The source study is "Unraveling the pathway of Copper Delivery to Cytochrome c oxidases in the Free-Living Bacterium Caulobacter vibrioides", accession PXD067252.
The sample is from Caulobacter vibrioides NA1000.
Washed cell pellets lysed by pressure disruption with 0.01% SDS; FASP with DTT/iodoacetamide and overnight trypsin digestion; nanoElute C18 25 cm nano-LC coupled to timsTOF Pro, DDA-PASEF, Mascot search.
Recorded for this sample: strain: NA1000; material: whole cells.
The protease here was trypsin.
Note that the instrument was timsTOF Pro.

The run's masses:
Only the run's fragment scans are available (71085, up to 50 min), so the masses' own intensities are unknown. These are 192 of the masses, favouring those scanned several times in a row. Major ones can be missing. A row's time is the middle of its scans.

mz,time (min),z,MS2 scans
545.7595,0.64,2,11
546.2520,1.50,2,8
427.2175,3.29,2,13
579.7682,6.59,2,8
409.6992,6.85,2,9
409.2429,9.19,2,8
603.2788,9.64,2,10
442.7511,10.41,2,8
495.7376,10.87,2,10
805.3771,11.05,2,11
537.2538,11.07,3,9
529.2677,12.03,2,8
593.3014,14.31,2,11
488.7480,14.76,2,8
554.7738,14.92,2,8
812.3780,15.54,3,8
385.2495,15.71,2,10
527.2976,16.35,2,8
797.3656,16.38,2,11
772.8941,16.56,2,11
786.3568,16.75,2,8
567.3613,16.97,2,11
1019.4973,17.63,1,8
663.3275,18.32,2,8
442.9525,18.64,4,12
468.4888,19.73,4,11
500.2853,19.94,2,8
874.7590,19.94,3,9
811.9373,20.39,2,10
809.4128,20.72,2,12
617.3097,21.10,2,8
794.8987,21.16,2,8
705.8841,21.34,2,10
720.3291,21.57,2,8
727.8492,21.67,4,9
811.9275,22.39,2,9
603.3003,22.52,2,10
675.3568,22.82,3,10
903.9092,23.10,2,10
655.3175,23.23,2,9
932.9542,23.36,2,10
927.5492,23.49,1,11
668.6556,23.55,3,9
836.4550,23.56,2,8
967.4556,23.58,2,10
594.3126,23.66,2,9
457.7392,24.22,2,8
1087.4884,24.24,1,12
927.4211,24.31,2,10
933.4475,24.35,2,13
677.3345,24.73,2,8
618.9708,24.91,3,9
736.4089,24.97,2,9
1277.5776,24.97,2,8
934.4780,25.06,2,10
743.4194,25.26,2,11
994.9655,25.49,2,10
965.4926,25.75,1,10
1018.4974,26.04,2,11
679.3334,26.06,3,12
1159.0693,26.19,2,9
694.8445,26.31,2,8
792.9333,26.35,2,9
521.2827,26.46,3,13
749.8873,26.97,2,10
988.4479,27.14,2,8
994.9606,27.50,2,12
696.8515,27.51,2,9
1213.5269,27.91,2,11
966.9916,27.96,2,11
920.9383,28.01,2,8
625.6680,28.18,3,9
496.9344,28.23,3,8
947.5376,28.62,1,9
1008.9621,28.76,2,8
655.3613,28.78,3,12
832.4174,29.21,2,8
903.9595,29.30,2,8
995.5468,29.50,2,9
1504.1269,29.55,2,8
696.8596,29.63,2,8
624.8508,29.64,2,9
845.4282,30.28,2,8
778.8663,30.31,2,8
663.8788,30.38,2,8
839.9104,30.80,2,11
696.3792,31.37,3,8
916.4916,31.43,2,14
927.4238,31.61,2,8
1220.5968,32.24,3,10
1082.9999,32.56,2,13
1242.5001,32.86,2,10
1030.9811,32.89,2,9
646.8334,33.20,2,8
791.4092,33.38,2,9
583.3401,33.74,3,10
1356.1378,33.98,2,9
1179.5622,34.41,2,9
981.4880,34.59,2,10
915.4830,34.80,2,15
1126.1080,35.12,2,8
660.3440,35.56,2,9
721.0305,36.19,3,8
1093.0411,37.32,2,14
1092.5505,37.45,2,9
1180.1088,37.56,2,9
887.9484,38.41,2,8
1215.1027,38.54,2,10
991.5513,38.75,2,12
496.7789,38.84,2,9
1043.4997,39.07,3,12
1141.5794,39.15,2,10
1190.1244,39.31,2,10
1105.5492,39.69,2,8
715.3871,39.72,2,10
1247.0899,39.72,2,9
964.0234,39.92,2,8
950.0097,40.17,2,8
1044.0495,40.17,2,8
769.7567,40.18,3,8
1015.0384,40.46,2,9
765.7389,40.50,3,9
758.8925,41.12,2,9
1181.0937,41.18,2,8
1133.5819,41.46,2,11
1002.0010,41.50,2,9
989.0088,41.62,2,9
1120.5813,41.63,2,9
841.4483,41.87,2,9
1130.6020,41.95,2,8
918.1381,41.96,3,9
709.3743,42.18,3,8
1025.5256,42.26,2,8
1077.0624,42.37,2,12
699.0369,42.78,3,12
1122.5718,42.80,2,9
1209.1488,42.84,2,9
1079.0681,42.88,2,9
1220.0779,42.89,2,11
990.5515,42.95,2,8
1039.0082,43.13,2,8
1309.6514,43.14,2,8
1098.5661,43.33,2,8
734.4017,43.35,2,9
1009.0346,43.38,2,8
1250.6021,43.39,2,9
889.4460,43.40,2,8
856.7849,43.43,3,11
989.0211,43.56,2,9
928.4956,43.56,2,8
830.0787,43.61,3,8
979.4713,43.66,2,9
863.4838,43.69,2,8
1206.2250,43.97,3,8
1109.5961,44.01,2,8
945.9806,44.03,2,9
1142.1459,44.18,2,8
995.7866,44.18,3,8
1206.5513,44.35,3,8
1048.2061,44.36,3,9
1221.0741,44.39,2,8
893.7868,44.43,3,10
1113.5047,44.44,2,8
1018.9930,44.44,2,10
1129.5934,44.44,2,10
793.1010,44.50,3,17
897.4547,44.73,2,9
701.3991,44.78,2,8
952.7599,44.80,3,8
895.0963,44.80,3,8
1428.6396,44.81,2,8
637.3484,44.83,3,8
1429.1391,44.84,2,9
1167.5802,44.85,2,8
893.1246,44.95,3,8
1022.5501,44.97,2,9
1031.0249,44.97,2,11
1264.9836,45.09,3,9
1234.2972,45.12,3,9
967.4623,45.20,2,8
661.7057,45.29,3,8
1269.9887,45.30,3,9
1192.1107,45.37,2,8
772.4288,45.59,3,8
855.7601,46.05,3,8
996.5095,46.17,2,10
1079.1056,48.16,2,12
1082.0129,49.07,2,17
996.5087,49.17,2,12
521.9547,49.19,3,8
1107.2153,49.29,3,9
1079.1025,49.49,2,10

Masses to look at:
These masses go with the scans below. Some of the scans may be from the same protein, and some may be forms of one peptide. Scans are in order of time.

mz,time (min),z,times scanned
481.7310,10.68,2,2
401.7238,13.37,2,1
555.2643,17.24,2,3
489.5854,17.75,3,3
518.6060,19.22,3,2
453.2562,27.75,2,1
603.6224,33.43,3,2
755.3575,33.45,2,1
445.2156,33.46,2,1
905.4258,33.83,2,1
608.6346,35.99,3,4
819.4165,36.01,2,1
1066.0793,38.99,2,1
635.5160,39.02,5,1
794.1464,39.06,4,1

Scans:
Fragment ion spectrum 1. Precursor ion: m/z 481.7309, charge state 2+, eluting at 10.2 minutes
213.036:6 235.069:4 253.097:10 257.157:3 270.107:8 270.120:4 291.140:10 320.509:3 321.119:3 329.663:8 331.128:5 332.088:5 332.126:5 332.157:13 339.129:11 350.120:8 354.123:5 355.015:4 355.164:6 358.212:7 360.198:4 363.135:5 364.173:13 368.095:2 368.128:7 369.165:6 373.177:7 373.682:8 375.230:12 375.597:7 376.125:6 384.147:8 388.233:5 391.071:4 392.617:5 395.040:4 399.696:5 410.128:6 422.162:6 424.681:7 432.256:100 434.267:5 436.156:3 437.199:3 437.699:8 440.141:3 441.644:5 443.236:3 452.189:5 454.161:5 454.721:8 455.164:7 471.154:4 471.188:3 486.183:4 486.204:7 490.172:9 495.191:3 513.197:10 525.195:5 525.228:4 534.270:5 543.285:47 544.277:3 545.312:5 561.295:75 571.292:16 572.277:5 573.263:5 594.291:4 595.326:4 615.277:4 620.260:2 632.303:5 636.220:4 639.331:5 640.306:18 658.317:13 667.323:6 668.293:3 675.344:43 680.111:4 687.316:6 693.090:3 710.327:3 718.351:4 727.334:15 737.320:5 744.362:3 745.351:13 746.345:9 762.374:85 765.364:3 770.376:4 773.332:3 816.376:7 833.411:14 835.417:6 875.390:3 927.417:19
Labelled peaks: 375.230 [y_3 +TVR], 432.256 [y_4 +G], 561.295 [y_5 +E], 675.344 [y_6 +N], 762.374 [y_7 +S], 833.411 [y_8 +A], 257.157 [y_2-NH3], 358.212 [y_3-NH3], 543.285 [y_5-H2O], 544.277 [y_5-NH3], 658.317 [y_6-NH3], 329.663 [y_6-NH3(2+)], 744.362 [y_7-H2O], 745.351 [y_7-NH3], 373.177 [y_7-NH3(2+)], 816.376 [y_8-NH3], 270.107 [b_3-H2O], 384.147 [b_4-H2O], 513.197 [b_5-H2O]
Candidate sequences:
1. EASNEGTVR (0.99)
Protein: DNA-directed RNA polymerase subunit beta' (rpoC, Q9AAU1)

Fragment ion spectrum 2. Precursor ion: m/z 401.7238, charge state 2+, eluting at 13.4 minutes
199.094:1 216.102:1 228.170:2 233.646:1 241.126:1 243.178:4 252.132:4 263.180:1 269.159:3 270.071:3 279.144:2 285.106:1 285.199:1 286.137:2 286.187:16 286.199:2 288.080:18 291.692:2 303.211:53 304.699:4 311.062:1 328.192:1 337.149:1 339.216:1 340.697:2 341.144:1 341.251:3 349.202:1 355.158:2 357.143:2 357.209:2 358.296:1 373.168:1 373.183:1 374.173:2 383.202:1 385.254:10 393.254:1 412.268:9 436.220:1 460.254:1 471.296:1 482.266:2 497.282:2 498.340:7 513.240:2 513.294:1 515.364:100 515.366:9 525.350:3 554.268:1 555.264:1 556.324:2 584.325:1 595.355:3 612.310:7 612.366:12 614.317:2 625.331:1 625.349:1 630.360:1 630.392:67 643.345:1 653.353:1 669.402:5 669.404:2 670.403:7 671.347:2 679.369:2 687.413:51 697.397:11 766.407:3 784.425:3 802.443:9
Labelled peaks: 303.211 [y_2 +KR], 515.366 [y_4 +LV], 630.392 [y_5 +D], 687.413 [y_6 +G], 288.080 [b_3 +DGD], 286.187 [y_2-NH3], 385.254 [y_3-NH3], 498.340 [y_4-NH3], 669.404 [y_6-H2O], 270.071 [b_3-H2O], 802.443 [parent], 228.170 [internal-VK], 286.137 [internal-GDL]
Candidate sequences:
1. DGDLVKR (0.95)
Protein: DNA-directed RNA polymerase subunit beta' (rpoC, Q9AAU1)

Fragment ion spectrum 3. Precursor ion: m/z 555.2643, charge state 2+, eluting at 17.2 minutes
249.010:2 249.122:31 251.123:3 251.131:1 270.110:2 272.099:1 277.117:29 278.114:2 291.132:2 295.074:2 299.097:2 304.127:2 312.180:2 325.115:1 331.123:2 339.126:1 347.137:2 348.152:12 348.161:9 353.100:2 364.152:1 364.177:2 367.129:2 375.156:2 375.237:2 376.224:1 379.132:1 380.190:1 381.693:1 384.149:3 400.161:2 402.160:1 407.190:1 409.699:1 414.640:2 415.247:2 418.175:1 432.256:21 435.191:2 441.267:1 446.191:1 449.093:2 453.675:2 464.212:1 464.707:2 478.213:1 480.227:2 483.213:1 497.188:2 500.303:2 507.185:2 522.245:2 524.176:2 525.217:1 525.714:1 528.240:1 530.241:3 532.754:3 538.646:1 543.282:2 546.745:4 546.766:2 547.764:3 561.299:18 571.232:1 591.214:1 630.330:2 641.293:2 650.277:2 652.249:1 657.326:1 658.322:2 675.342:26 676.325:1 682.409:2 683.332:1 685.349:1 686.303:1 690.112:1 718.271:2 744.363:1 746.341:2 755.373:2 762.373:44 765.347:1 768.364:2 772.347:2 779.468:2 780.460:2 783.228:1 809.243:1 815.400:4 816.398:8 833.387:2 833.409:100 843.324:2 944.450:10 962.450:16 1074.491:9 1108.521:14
Against scan 1, the neutral mass is about 147.07 Da heavier. The peaks in common include that scan's y_3, y_4, y_5, y_6, y_7 and y_8.
Labelled peaks: 375.237 [y_3 +TVR], 432.256 [y_4 +G], 561.299 [y_5 +E], 675.342 [y_6 +N], 762.373 [y_7 +S], 381.693 [y_7(2+)], 833.409 [y_8 +A], 962.450 [y_9 +E], 277.117 [b_2 +FE], 348.152 [b_3 +A], 435.191 [b_4 +S], 543.282 [y_5-H2O], 657.326 [y_6-H2O], 658.322 [y_6-NH3], 744.363 [y_7-H2O], 815.400 [y_8-H2O], 816.398 [y_8-NH3], 944.450 [y_9-H2O], 718.271 [b_7-NH3], 249.122 [a_2], 407.190 [a_4], 546.745 [parent-NH3(2+)], 331.123 [internal-SNE], 402.160 [internal-EASN]
Candidate sequences:
1. FEASNEGTVR (0.99)
Protein: DNA-directed RNA polymerase subunit beta' (rpoC, Q9AAU1)

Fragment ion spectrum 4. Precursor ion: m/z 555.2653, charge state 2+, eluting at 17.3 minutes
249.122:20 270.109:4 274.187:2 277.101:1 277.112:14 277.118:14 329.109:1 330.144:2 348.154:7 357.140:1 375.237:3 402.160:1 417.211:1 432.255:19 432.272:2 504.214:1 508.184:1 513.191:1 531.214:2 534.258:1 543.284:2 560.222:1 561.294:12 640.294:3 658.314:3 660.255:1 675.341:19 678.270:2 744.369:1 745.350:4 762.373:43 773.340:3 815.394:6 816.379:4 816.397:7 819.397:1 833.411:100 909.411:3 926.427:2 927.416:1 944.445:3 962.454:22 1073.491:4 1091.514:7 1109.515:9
The same precursor as scan 3 and at about the same time. Shared peaks include that scan's b_3, y_3, y_4, y_5, y_6, y_7, y_8 and y_9.
Labelled peaks: 274.187 [y_2 +VR], 375.237 [y_3 +T], 432.255 [y_4 +G], 561.294 [y_5 +E], 675.341 [y_6 +N], 762.373 [y_7 +S], 833.411 [y_8 +A], 417.211 [y_8(2+)], 962.454 [y_9 +E], 277.118 [b_2 +FE], 348.154 [b_3 +A], 678.270 [b_6 +SNE], 543.284 [y_5-H2O], 658.314 [y_6-NH3], 744.369 [y_7-H2O], 745.350 [y_7-NH3], 815.394 [y_8-H2O], 816.379 [y_8-NH3], 944.445 [y_9-H2O], 330.144 [b_3-H2O], 531.214 [b_5-H2O], 660.255 [b_6-H2O], 249.122 [a_2], 1109.515 [parent], 402.160 [internal-EASN]
Candidate sequences:
1. FEASNEGTVR (0.99)
Protein: DNA-directed RNA polymerase subunit beta' (rpoC, Q9AAU1)

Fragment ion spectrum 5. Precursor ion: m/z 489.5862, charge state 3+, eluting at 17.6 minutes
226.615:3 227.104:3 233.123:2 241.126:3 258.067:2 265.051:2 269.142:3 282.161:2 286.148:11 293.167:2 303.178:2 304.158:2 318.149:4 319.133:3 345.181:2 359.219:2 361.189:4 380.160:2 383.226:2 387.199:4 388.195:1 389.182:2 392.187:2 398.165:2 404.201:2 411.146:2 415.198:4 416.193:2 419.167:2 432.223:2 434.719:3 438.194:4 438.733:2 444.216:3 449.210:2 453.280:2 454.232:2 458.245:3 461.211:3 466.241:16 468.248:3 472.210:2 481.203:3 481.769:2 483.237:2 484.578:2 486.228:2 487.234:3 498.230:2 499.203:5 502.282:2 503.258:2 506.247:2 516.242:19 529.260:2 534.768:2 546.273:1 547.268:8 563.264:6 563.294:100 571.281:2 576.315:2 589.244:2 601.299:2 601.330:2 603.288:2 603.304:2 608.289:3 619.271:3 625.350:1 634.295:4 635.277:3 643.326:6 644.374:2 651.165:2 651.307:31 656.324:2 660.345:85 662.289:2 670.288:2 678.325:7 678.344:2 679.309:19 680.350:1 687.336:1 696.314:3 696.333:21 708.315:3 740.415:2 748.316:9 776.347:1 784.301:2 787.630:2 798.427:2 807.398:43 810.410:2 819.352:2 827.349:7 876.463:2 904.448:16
Labelled peaks: 303.178 [y_3 +GAR], 466.241 [y_4 +Y], 563.294 [y_5 +P], 660.345 [y_6 +P], 286.148 [b_2 +ER], 415.198 [b_3 +E], 516.242 [b_4 +T], 679.309 [b_5 +Y], 807.398 [b_6 +K], 404.201 [b_6(2+)], 904.448 [b_7 +P], 449.210 [y_4-NH3], 546.273 [y_5-NH3], 643.326 [y_6-NH3], 398.165 [b_3-NH3], 498.230 [b_4-H2O], 444.216 [b_7-NH3(2+)], 387.199 [a_3], 651.307 [a_5], 876.463 [a_7], 389.182 [internal-PYGA]
Candidate sequences:
1. ERETYKPPYGAR (0.99)
Protein: DNA-directed RNA polymerase subunit beta' (rpoC, Q9AAU1)

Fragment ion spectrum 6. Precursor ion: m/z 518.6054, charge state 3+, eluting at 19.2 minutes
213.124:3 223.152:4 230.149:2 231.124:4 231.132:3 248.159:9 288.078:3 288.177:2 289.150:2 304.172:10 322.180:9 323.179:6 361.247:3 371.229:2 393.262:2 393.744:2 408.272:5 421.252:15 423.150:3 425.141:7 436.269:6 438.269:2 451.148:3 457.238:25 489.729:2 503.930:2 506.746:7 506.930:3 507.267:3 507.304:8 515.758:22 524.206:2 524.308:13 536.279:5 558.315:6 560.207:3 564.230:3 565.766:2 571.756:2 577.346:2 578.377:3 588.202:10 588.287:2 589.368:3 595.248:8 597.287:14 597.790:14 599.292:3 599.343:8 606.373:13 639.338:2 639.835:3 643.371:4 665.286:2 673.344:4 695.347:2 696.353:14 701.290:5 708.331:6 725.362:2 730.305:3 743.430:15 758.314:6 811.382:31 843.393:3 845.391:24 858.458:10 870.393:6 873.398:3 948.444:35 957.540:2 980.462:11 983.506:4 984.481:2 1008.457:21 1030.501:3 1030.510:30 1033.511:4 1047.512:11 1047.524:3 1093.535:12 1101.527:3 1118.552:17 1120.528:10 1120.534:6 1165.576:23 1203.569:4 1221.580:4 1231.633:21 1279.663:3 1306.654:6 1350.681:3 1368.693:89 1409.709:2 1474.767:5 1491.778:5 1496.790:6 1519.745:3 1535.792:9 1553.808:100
Labelled peaks: 248.159 [y_2 +TK], 361.247 [y_3 +I], 524.308 [y_4 +Y], 639.338 [y_5 +D], 696.353 [y_6 +G], 811.382 [y_7 +D], 948.444 [y_8 +H], 1047.512 [y_9 +V], 1118.552 [y_10 +A], 1231.633 [y_11 +I], 1368.693 [y_12 +H], 1496.790 [y_13 +K], 323.179 [b_3 +GKH], 436.269 [b_4 +I], 507.304 [b_5 +A], 606.373 [b_6 +V], 743.430 [b_7 +H], 858.458 [b_8 +D], 1030.510 [b_10 +GD], 515.758 [b_10(2+)], 597.287 [b_11(2+) +Y], 1306.654 [b_12 +I], 230.149 [y_2-H2O], 231.132 [y_2-NH3], 1101.527 [y_10-NH3], 1350.681 [y_12-H2O], 506.746 [b_10-H2O(2+)], 588.287 [b_11-H2O(2+)], 695.347 [b_13-H2O(2+)], 408.272 [a_4], 578.377 [a_6], 1553.808 [parent], 425.141 [internal-HDGD], 451.148 [internal-DGDY], 597.790 [b_11(2+) isotope]
Candidate sequences:
1. GKHIAVHDGDYITK (0.99)
Protein: DNA-directed RNA polymerase subunit beta' (rpoC, Q9AAU1)

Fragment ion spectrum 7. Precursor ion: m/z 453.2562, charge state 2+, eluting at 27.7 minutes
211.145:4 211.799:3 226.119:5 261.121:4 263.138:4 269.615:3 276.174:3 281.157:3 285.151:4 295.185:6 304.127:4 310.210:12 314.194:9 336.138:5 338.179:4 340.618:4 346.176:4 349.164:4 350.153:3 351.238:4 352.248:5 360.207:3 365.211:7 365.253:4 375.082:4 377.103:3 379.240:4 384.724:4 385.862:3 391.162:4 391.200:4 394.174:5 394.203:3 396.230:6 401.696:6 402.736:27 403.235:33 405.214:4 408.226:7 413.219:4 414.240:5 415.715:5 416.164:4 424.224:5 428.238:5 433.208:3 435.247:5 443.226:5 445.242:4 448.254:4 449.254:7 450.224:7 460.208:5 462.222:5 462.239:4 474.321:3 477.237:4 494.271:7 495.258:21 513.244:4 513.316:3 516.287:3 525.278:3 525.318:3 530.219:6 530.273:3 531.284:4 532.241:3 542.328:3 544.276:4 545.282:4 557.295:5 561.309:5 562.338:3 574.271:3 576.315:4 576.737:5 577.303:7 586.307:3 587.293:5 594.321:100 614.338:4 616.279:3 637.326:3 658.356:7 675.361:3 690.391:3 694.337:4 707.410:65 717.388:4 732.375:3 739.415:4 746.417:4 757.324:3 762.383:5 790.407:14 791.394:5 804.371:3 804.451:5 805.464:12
Labelled peaks: 408.226 [y_3 +NFK], 495.258 [y_4 +S], 594.321 [y_5 +V], 707.410 [y_6 +I], 402.736 [y_7(2+) +P], 276.174 [y_2-H2O], 391.200 [y_3-NH3], 576.315 [y_5-H2O], 577.303 [y_5-NH3], 658.356 [internal-PIVSNF]
Candidate sequences:
1. TPIVSNFK (0.99)
Protein: DNA-directed RNA polymerase subunit beta' (rpoC, Q9AAU1)

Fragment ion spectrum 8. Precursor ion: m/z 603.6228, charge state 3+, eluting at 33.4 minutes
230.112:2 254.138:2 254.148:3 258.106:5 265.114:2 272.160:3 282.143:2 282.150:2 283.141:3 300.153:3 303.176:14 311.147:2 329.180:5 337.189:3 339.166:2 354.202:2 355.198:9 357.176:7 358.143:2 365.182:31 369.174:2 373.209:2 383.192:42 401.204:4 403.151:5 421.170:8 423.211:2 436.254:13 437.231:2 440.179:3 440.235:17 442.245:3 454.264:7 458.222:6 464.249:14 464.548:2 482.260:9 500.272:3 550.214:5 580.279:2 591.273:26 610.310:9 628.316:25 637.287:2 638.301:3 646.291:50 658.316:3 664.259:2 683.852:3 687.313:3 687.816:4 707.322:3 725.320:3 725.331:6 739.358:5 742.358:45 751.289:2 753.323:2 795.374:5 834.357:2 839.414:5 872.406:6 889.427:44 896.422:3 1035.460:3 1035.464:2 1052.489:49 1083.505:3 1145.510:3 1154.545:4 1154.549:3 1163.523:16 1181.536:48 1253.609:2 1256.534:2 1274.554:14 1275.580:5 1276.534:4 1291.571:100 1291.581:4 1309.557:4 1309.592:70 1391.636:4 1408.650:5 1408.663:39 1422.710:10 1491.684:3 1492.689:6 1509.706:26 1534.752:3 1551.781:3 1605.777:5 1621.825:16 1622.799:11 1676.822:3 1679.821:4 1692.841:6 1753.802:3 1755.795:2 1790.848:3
Labelled peaks: 303.176 [y_3 +GAR], 440.235 [y_4 +H], 628.316 [y_6 +ST], 742.358 [y_7 +N], 889.427 [y_8 +F], 1052.489 [y_9 +Y], 591.273 [y_10(2+) +E], 1309.592 [y_11 +Q], 1408.663 [y_12 +V], 1509.706 [y_13 +T], 1622.799 [y_14 +L], 1679.821 [y_15 +G], 300.153 [b_3 +EGL], 401.204 [b_4 +T], 500.272 [b_5 +V], 1181.536 [b_10], 423.211 [y_4-NH3], 725.331 [y_7-NH3], 872.406 [y_8-NH3], 1035.464 [y_9-NH3], 1291.581 [y_11-H2O], 646.291 [y_11-H2O(2+)], 1391.636 [y_12-NH3], 1491.684 [y_13-H2O], 1492.689 [y_13-NH3], 1605.777 [y_14-NH3], 282.143 [b_3-H2O], 383.192 [b_4-H2O], 482.260 [b_5-H2O], 739.358 [b_7-H2O], 272.160 [a_3], 373.209 [a_4], 230.112 [internal-QE-CO], 258.106 [internal-QE], 329.180 [internal-TVQ], 339.166 [internal-VQE-H2O], 357.176 [internal-VQE], 421.170 [internal-QEY], 440.179 [internal-EYF], 458.222 [internal-TVQE]
Candidate sequences:
1. EGLTVQEYFNSTHGAR (0.99)
Protein: DNA-directed RNA polymerase subunit beta' (rpoC, Q9AAU1)

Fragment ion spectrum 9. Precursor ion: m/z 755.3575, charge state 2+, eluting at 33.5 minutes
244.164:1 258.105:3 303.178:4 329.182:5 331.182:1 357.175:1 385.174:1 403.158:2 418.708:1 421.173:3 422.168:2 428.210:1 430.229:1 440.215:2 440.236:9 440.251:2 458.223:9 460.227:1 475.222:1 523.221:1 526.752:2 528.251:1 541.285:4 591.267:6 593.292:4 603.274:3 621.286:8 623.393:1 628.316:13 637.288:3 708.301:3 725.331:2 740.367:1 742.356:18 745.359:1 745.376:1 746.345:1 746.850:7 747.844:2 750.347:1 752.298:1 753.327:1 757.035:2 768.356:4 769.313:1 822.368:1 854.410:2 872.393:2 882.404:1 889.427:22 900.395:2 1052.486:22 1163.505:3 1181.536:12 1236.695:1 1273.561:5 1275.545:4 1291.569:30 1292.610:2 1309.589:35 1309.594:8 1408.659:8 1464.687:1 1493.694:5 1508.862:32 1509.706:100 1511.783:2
Against scan 8, this peptide measures about 299.15 Da lighter. Shared peaks include that scan's y_4, y_6, y_7, y_8, y_9, y_10(2+), y_11 and y_12. Shifted by that mass: that scan's b_10 to 882.404 (b_7 here).
Labelled peaks: 303.178 [y_3 +GAR], 440.236 [y_4 +H], 541.285 [y_5 +T], 628.316 [y_6 +S], 742.356 [y_7 +N], 889.427 [y_8 +F], 1052.486 [y_9 +Y], 526.752 [y_9(2+)], 1181.536 [y_10 +E], 591.267 [y_10(2+)], 1309.594 [y_11 +Q], 1408.659 [y_12 +V], 329.182 [b_3 +TVQ], 458.223 [b_4 +E], 621.286 [b_5 +Y], 768.356 [b_6 +F], 882.404 [b_7 +N], 725.331 [y_7-NH3], 872.393 [y_8-NH3], 1291.569 [y_11-H2O], 440.215 [b_4-H2O], 603.274 [b_5-H2O], 750.347 [b_6-H2O], 430.229 [a_4], 593.292 [a_5], 854.410 [a_7], 746.345 [parent-H2O(2+)], 746.850 [parent-NH3(2+)], 1509.706 [parent], 357.175 [internal-VQE], 403.158 [internal-QEY-H2O], 421.173 [internal-QEY]
Candidate sequences:
1. TVQEYFNSTHGAR (0.99)
Protein: DNA-directed RNA polymerase subunit beta' (rpoC, Q9AAU1)

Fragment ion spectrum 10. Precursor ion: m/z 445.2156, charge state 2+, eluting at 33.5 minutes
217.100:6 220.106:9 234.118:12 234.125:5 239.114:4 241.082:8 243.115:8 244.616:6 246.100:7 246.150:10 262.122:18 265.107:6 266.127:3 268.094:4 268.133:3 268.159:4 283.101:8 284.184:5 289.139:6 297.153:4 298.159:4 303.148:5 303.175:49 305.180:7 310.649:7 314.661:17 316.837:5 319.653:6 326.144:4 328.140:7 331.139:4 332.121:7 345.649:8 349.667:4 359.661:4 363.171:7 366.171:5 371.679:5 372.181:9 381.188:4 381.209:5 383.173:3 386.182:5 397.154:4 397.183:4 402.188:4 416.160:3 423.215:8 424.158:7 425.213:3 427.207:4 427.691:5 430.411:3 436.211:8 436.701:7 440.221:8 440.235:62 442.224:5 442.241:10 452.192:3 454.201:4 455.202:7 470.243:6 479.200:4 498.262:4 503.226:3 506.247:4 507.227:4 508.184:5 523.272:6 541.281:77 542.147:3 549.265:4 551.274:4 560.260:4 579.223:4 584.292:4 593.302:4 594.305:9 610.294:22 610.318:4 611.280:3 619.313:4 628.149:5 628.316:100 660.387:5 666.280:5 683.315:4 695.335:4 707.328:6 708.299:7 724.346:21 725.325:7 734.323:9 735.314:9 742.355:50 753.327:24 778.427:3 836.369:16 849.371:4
Against scan 9, the neutral mass is about 620.28 Da lighter. Recurring here: scan 9's y_3, y_4, y_5, y_6 and y_7. Moved by the same mass: that scan's b_7 to 262.122 (b_2 here).
Labelled peaks: 303.175 [y_3 +GAR], 440.235 [y_4 +H], 541.281 [y_5 +T], 628.316 [y_6 +S], 314.661 [y_6(2+)], 742.355 [y_7 +N], 371.679 [y_7(2+)], 262.122 [b_2 +FN], 423.215 [y_4-NH3], 523.272 [y_5-H2O], 610.294 [y_6-H2O], 611.280 [y_6-NH3], 724.346 [y_7-H2O], 725.325 [y_7-NH3], 363.171 [y_7-NH3(2+)], 331.139 [b_3-H2O], 332.121 [b_3-NH3], 234.125 [a_2], 436.211 [parent-H2O(2+)], 436.701 [parent-NH3(2+)], 239.114 [internal-TH], 326.144 [internal-STH]
Candidate sequences:
1. FNSTHGAR (0.99)
Protein: DNA-directed RNA polymerase subunit beta' (rpoC, Q9AAU1)

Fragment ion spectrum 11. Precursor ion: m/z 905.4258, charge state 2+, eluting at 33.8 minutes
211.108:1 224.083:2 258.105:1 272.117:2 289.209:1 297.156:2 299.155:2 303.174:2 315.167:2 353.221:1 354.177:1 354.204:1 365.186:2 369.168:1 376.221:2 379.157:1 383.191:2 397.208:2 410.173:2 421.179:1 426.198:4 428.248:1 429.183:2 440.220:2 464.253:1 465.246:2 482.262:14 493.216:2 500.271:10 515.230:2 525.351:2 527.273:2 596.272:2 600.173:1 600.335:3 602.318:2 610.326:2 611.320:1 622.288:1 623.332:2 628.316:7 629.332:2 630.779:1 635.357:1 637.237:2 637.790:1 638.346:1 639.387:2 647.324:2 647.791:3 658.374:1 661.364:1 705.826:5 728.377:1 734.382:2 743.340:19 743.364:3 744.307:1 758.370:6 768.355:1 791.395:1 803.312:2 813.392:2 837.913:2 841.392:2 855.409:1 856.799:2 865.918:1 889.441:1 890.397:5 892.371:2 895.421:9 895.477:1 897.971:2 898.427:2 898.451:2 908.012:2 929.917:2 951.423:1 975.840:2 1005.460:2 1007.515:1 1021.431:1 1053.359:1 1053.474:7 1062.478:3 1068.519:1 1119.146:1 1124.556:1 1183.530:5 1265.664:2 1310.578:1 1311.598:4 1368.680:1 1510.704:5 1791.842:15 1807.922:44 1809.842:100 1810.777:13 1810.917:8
Compared with scan 8, the neutral mass is about 0.99 Da heavier. Shared peaks include that scan's b_5, y_3 and y_6. Shifted by that mass: scan 8's y_7 to 743.340, y_8 to 890.397, y_9 to 1053.474, y_11 to 1310.578, y_13 to 1510.704.
Labelled peaks: 303.174 [y_3 +GAR], 628.316 [y_6 +STH], 743.340 [y_7 +N[Deamidated]], 890.397 [y_8 +F], 1053.474 [y_9 +Y], 1310.578 [y_11 +QE], 1510.704 [y_13 +TV], 500.271 [b_5], 383.191 [b_4-H2O], 482.262 [b_5-H2O], 610.326 [b_6-H2O], 1809.842 [parent]
Candidate sequences:
1. EGLTVQEYFN[Deamidated]STHGAR (0.85)
Protein: DNA-directed RNA polymerase subunit beta' (rpoC, Q9AAU1)

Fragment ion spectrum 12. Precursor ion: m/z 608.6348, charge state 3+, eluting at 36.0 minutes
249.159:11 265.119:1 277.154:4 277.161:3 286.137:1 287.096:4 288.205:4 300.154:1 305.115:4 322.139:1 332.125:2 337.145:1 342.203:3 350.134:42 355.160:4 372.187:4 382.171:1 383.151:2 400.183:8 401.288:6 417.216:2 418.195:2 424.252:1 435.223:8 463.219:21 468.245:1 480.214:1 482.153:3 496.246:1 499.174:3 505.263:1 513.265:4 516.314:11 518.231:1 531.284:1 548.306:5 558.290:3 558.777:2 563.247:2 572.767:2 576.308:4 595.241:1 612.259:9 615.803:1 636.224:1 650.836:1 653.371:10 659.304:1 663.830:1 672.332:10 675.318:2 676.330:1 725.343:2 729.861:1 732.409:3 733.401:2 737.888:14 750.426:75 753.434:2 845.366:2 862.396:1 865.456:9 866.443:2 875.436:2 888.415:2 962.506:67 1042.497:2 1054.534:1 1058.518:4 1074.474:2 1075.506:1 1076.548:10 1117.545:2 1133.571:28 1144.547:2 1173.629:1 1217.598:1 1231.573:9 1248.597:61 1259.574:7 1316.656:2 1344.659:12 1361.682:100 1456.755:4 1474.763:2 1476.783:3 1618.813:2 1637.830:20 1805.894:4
Labelled peaks: 288.205 [y_2 +LR], 401.288 [y_3 +I], 516.314 [y_4 +D], 653.371 [y_5 +H], 750.426 [y_6 +P], 865.456 [y_7 +D], 962.506 [y_8 +P], 1076.548 [y_9 +N], 1133.571 [y_10 +G], 1248.597 [y_11 +D], 1361.682 [y_12 +I], 1474.763 [y_13 +I], 737.888 [y_13(2+)], 1637.830 [y_14 +Y], 350.134 [b_3 +GEY], 463.219 [b_4 +I], 576.308 [b_5 +I], 862.396 [b_8 +DGN], 1074.474 [b_10 +PD], 732.409 [y_6-H2O], 733.401 [y_6-NH3], 558.777 [y_10-NH3(2+)], 1231.573 [y_11-NH3], 615.803 [y_11-H2O(2+)], 1344.659 [y_12-NH3], 1456.755 [y_13-H2O], 332.125 [b_3-H2O], 558.290 [b_5-H2O], 845.366 [b_8-NH3], 322.139 [a_3], 435.223 [a_4], 548.306 [a_5], 249.159 [internal-YI-CO], 277.154 [internal-YI], 286.137 [internal-IDG], 287.096 [internal-DGN], 342.203 [internal-IID], 400.183 [internal-IDGN], 505.263 [internal-YIID]
Candidate sequences:
1. GEYIIDGNPDPHDILR (0.99)
Protein: DNA-directed RNA polymerase subunit beta' (rpoC, Q9AAU1)

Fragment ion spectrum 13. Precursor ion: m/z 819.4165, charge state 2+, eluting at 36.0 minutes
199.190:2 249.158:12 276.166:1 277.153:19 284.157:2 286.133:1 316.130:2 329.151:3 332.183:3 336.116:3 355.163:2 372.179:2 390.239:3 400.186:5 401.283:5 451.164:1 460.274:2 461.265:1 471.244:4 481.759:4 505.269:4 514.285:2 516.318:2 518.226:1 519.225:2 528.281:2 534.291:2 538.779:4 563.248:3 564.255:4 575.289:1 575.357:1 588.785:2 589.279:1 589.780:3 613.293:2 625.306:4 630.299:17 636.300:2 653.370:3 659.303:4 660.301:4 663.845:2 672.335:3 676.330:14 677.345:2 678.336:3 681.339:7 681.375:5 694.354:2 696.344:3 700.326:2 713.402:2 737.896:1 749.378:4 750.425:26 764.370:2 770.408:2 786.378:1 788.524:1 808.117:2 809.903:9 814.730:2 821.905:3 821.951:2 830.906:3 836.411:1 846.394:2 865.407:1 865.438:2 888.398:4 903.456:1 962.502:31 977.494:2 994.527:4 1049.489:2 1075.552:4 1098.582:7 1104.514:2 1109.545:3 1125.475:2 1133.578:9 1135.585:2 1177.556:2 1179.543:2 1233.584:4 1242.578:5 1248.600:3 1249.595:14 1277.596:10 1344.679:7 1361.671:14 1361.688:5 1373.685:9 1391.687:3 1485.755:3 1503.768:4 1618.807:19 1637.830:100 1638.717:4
Compared with scan 12, this peptide measures about 186.06 Da lighter. Shared peaks include that scan's y_5, y_6, y_7, y_8, y_10, y_11, y_12 and y_13(2+). Moved by the same mass: that scan's b_4 to 277.153 (b_2 here), b_5 to 390.239 (b_3 here), b_8 to 676.330 (b_6 here), b_10 to 888.398 (b_8 here).
Labelled peaks: 401.283 [y_3 +ILR], 516.318 [y_4 +D], 653.370 [y_5 +H], 750.425 [y_6 +P], 865.438 [y_7 +D], 962.502 [y_8 +P], 481.759 [y_8(2+)], 538.779 [y_9(2+) +N], 1133.578 [y_10 +G], 1248.600 [y_11 +D], 1361.688 [y_12 +I], 681.339 [y_12(2+)], 737.896 [y_13(2+) +I], 277.153 [b_2 +YI], 390.239 [b_3 +I], 505.269 [b_4 +D], 676.330 [b_6 +GN], 888.398 [b_8 +PD], 1344.679 [y_12-NH3], 672.335 [y_12-H2O(2+)], 659.303 [b_6-NH3], 1104.514 [b_10-H2O], 249.158 [a_2], 1637.830 [parent]
Candidate sequences:
1. YIIDGNPDPHDILR (0.99)
Protein: DNA-directed RNA polymerase subunit beta' (rpoC, Q9AAU1)

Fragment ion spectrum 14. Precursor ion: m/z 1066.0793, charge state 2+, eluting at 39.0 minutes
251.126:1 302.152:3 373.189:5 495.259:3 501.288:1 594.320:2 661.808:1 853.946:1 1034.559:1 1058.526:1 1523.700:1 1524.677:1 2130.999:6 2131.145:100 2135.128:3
Labelled peaks: 495.259 [y_4], 594.320 [y_5 +V], 1034.559 [y_9], 302.152 [b_3 +GLM], 373.189 [b_4 +A], 501.288 [b_5 +K], 853.946 [b_17-NH3(2+)], 2131.145 [parent]
Candidate sequences:
1. GLMAKPSGEIIETPIVSNFK (0.90)
Protein: DNA-directed RNA polymerase subunit beta' (rpoC, Q9AAU1)

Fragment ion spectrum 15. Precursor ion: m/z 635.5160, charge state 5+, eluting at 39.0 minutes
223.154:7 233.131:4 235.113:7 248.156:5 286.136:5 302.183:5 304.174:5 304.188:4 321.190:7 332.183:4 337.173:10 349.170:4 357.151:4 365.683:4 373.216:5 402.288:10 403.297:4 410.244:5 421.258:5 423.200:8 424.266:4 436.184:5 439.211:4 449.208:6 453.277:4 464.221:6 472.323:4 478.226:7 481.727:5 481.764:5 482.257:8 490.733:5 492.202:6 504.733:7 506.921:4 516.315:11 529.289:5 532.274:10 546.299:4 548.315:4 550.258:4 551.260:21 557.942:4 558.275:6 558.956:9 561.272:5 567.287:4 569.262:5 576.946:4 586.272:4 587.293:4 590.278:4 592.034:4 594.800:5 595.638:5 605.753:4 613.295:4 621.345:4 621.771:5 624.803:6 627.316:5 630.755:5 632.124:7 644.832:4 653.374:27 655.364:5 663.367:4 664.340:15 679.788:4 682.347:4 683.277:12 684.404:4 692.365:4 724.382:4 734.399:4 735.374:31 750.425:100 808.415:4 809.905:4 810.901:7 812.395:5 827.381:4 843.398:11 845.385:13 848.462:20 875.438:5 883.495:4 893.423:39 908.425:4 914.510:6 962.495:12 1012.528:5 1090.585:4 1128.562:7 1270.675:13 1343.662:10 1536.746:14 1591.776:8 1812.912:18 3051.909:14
Relative to scan 12, this peptide measures about 1349.66 Da heavier. Recurring here: that scan's y_4, y_5, y_6 and y_8. Moved by the same mass: that scan's b_4 to 1812.912 (b_16 here).
Labelled peaks: 516.315 [y_4], 653.374 [y_5 +H], 750.425 [y_6 +P], 962.495 [y_8 +PD], 481.764 [y_8(2+)], 567.287 [y_10(2+) +GN], 624.803 [y_11(2+) +D], 421.258 [b_4], 337.173 [b_6(2+) +HD], 365.683 [b_7(2+) +G], 845.385 [b_8 +D], 423.200 [b_8(2+)], 504.733 [b_9(2+) +Y], 561.272 [b_10(2+) +I], 1536.746 [b_14], 1812.912 [b_16 +YI], 558.275 [y_10-H2O(2+)], 1343.662 [y_12-H2O], 810.901 [y_14-NH3(2+)], 875.438 [y_15-NH3(2+)], 304.174 [b_3-H2O], 827.381 [b_8-H2O], 223.154 [a_2], 632.124 [parent-NH3(5+)], 478.226 [internal-KGEY]
Candidate sequences:
1. HIAVHDGDYITKGEYIIDGNPDPHDILR (0.99)
Protein: DNA-directed RNA polymerase subunit beta' (rpoC, Q9AAU1)
Probably co-isolated: NHAIDLALYPLGSC[Carbamidomethyl]TMK/3 at m/z 635.32, with 551.260 [b_5], 664.340 [b_6], 735.374 [b_7], 848.462 [b_8], 893.423 [y_8]

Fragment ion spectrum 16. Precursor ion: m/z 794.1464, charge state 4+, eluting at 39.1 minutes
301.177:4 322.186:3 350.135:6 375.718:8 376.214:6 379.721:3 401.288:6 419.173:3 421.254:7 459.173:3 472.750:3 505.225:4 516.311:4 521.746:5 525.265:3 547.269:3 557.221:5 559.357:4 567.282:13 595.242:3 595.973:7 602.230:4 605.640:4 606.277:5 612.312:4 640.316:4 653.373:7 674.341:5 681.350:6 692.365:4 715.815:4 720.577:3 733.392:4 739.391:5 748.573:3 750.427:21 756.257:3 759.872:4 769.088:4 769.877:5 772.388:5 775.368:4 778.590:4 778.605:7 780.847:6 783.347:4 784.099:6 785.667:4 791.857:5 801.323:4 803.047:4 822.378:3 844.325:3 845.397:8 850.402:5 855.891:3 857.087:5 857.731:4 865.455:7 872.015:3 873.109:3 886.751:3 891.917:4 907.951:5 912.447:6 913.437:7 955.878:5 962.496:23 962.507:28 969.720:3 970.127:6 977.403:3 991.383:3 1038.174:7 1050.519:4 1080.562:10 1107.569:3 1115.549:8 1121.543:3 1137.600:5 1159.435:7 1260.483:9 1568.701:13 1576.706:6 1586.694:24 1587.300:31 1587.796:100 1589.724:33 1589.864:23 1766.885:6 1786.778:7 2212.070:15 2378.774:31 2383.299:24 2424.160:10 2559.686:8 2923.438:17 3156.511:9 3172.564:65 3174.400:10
Same neutral mass as scan 15, at another charge and at about the same time. The peaks in common include scan 15's b_4, b_8, y_4, y_5, y_6, y_8 and y_10(2+).
Labelled peaks: 401.288 [y_3 +ILR], 516.311 [y_4 +D], 653.373 [y_5 +H], 750.427 [y_6 +P], 375.718 [y_6(2+)], 865.455 [y_7 +D], 962.507 [y_8 +P], 567.282 [y_10(2+) +GN], 681.350 [y_12(2+) +ID], 1766.885 [y_15 +EYI], 912.447 [y_16(2+) +G], 2923.438 [y_26], 322.186 [b_3 +HIA], 421.254 [b_4 +V], 845.397 [b_8], 1121.543 [b_10 +YI], 850.402 [b_15(2+)], 2212.070 [b_20], 2424.160 [b_22 +PD], 886.751 [b_24(3+) +PH], 733.392 [y_6-NH3], 472.750 [y_8-H2O(2+)], 1115.549 [y_10-H2O], 759.872 [b_14-H2O(2+)], 350.135 [internal-GEY]
Candidate sequences:
1. HIAVHDGDYITKGEYIIDGNPDPHDILR (0.99)
Protein: DNA-directed RNA polymerase subunit beta' (rpoC, Q9AAU1)

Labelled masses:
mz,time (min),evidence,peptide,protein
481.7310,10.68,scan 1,EASNEGTVR,rpoC
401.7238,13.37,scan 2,DGDLVKR,rpoC
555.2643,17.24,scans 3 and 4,FEASNEGTVR,rpoC
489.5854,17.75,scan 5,ERETYKPPYGAR,rpoC
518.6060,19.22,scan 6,GKHIAVHDGDYITK,rpoC
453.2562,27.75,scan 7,TPIVSNFK,rpoC
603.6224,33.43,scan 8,EGLTVQEYFNSTHGAR,rpoC
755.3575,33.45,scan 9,TVQEYFNSTHGAR,rpoC
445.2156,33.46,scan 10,FNSTHGAR,rpoC
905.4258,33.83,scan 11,EGLTVQEYFN[Deamidated]STHGAR,rpoC
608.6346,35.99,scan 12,GEYIIDGNPDPHDILR,rpoC
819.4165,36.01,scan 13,YIIDGNPDPHDILR,rpoC
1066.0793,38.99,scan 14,GLMAKPSGEIIETPIVSNFK,rpoC
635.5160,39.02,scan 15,HIAVHDGDYITKGEYIIDGNPDPHDILR,rpoC
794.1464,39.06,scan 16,HIAVHDGDYITKGEYIIDGNPDPHDILR,rpoC

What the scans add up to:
- Scans 1, 2, 3, 4, 5, 6, 7, 8, 9, 10, 11, 12, 13, 14, 15 and 16: 13 peptides of DNA-directed RNA polymerase subunit beta' (rpoC, Q9AAU1). These scans cover residues 741-776, 945-954, 984-995, 1000-1006 and 1189-1218 of its 1396 residues.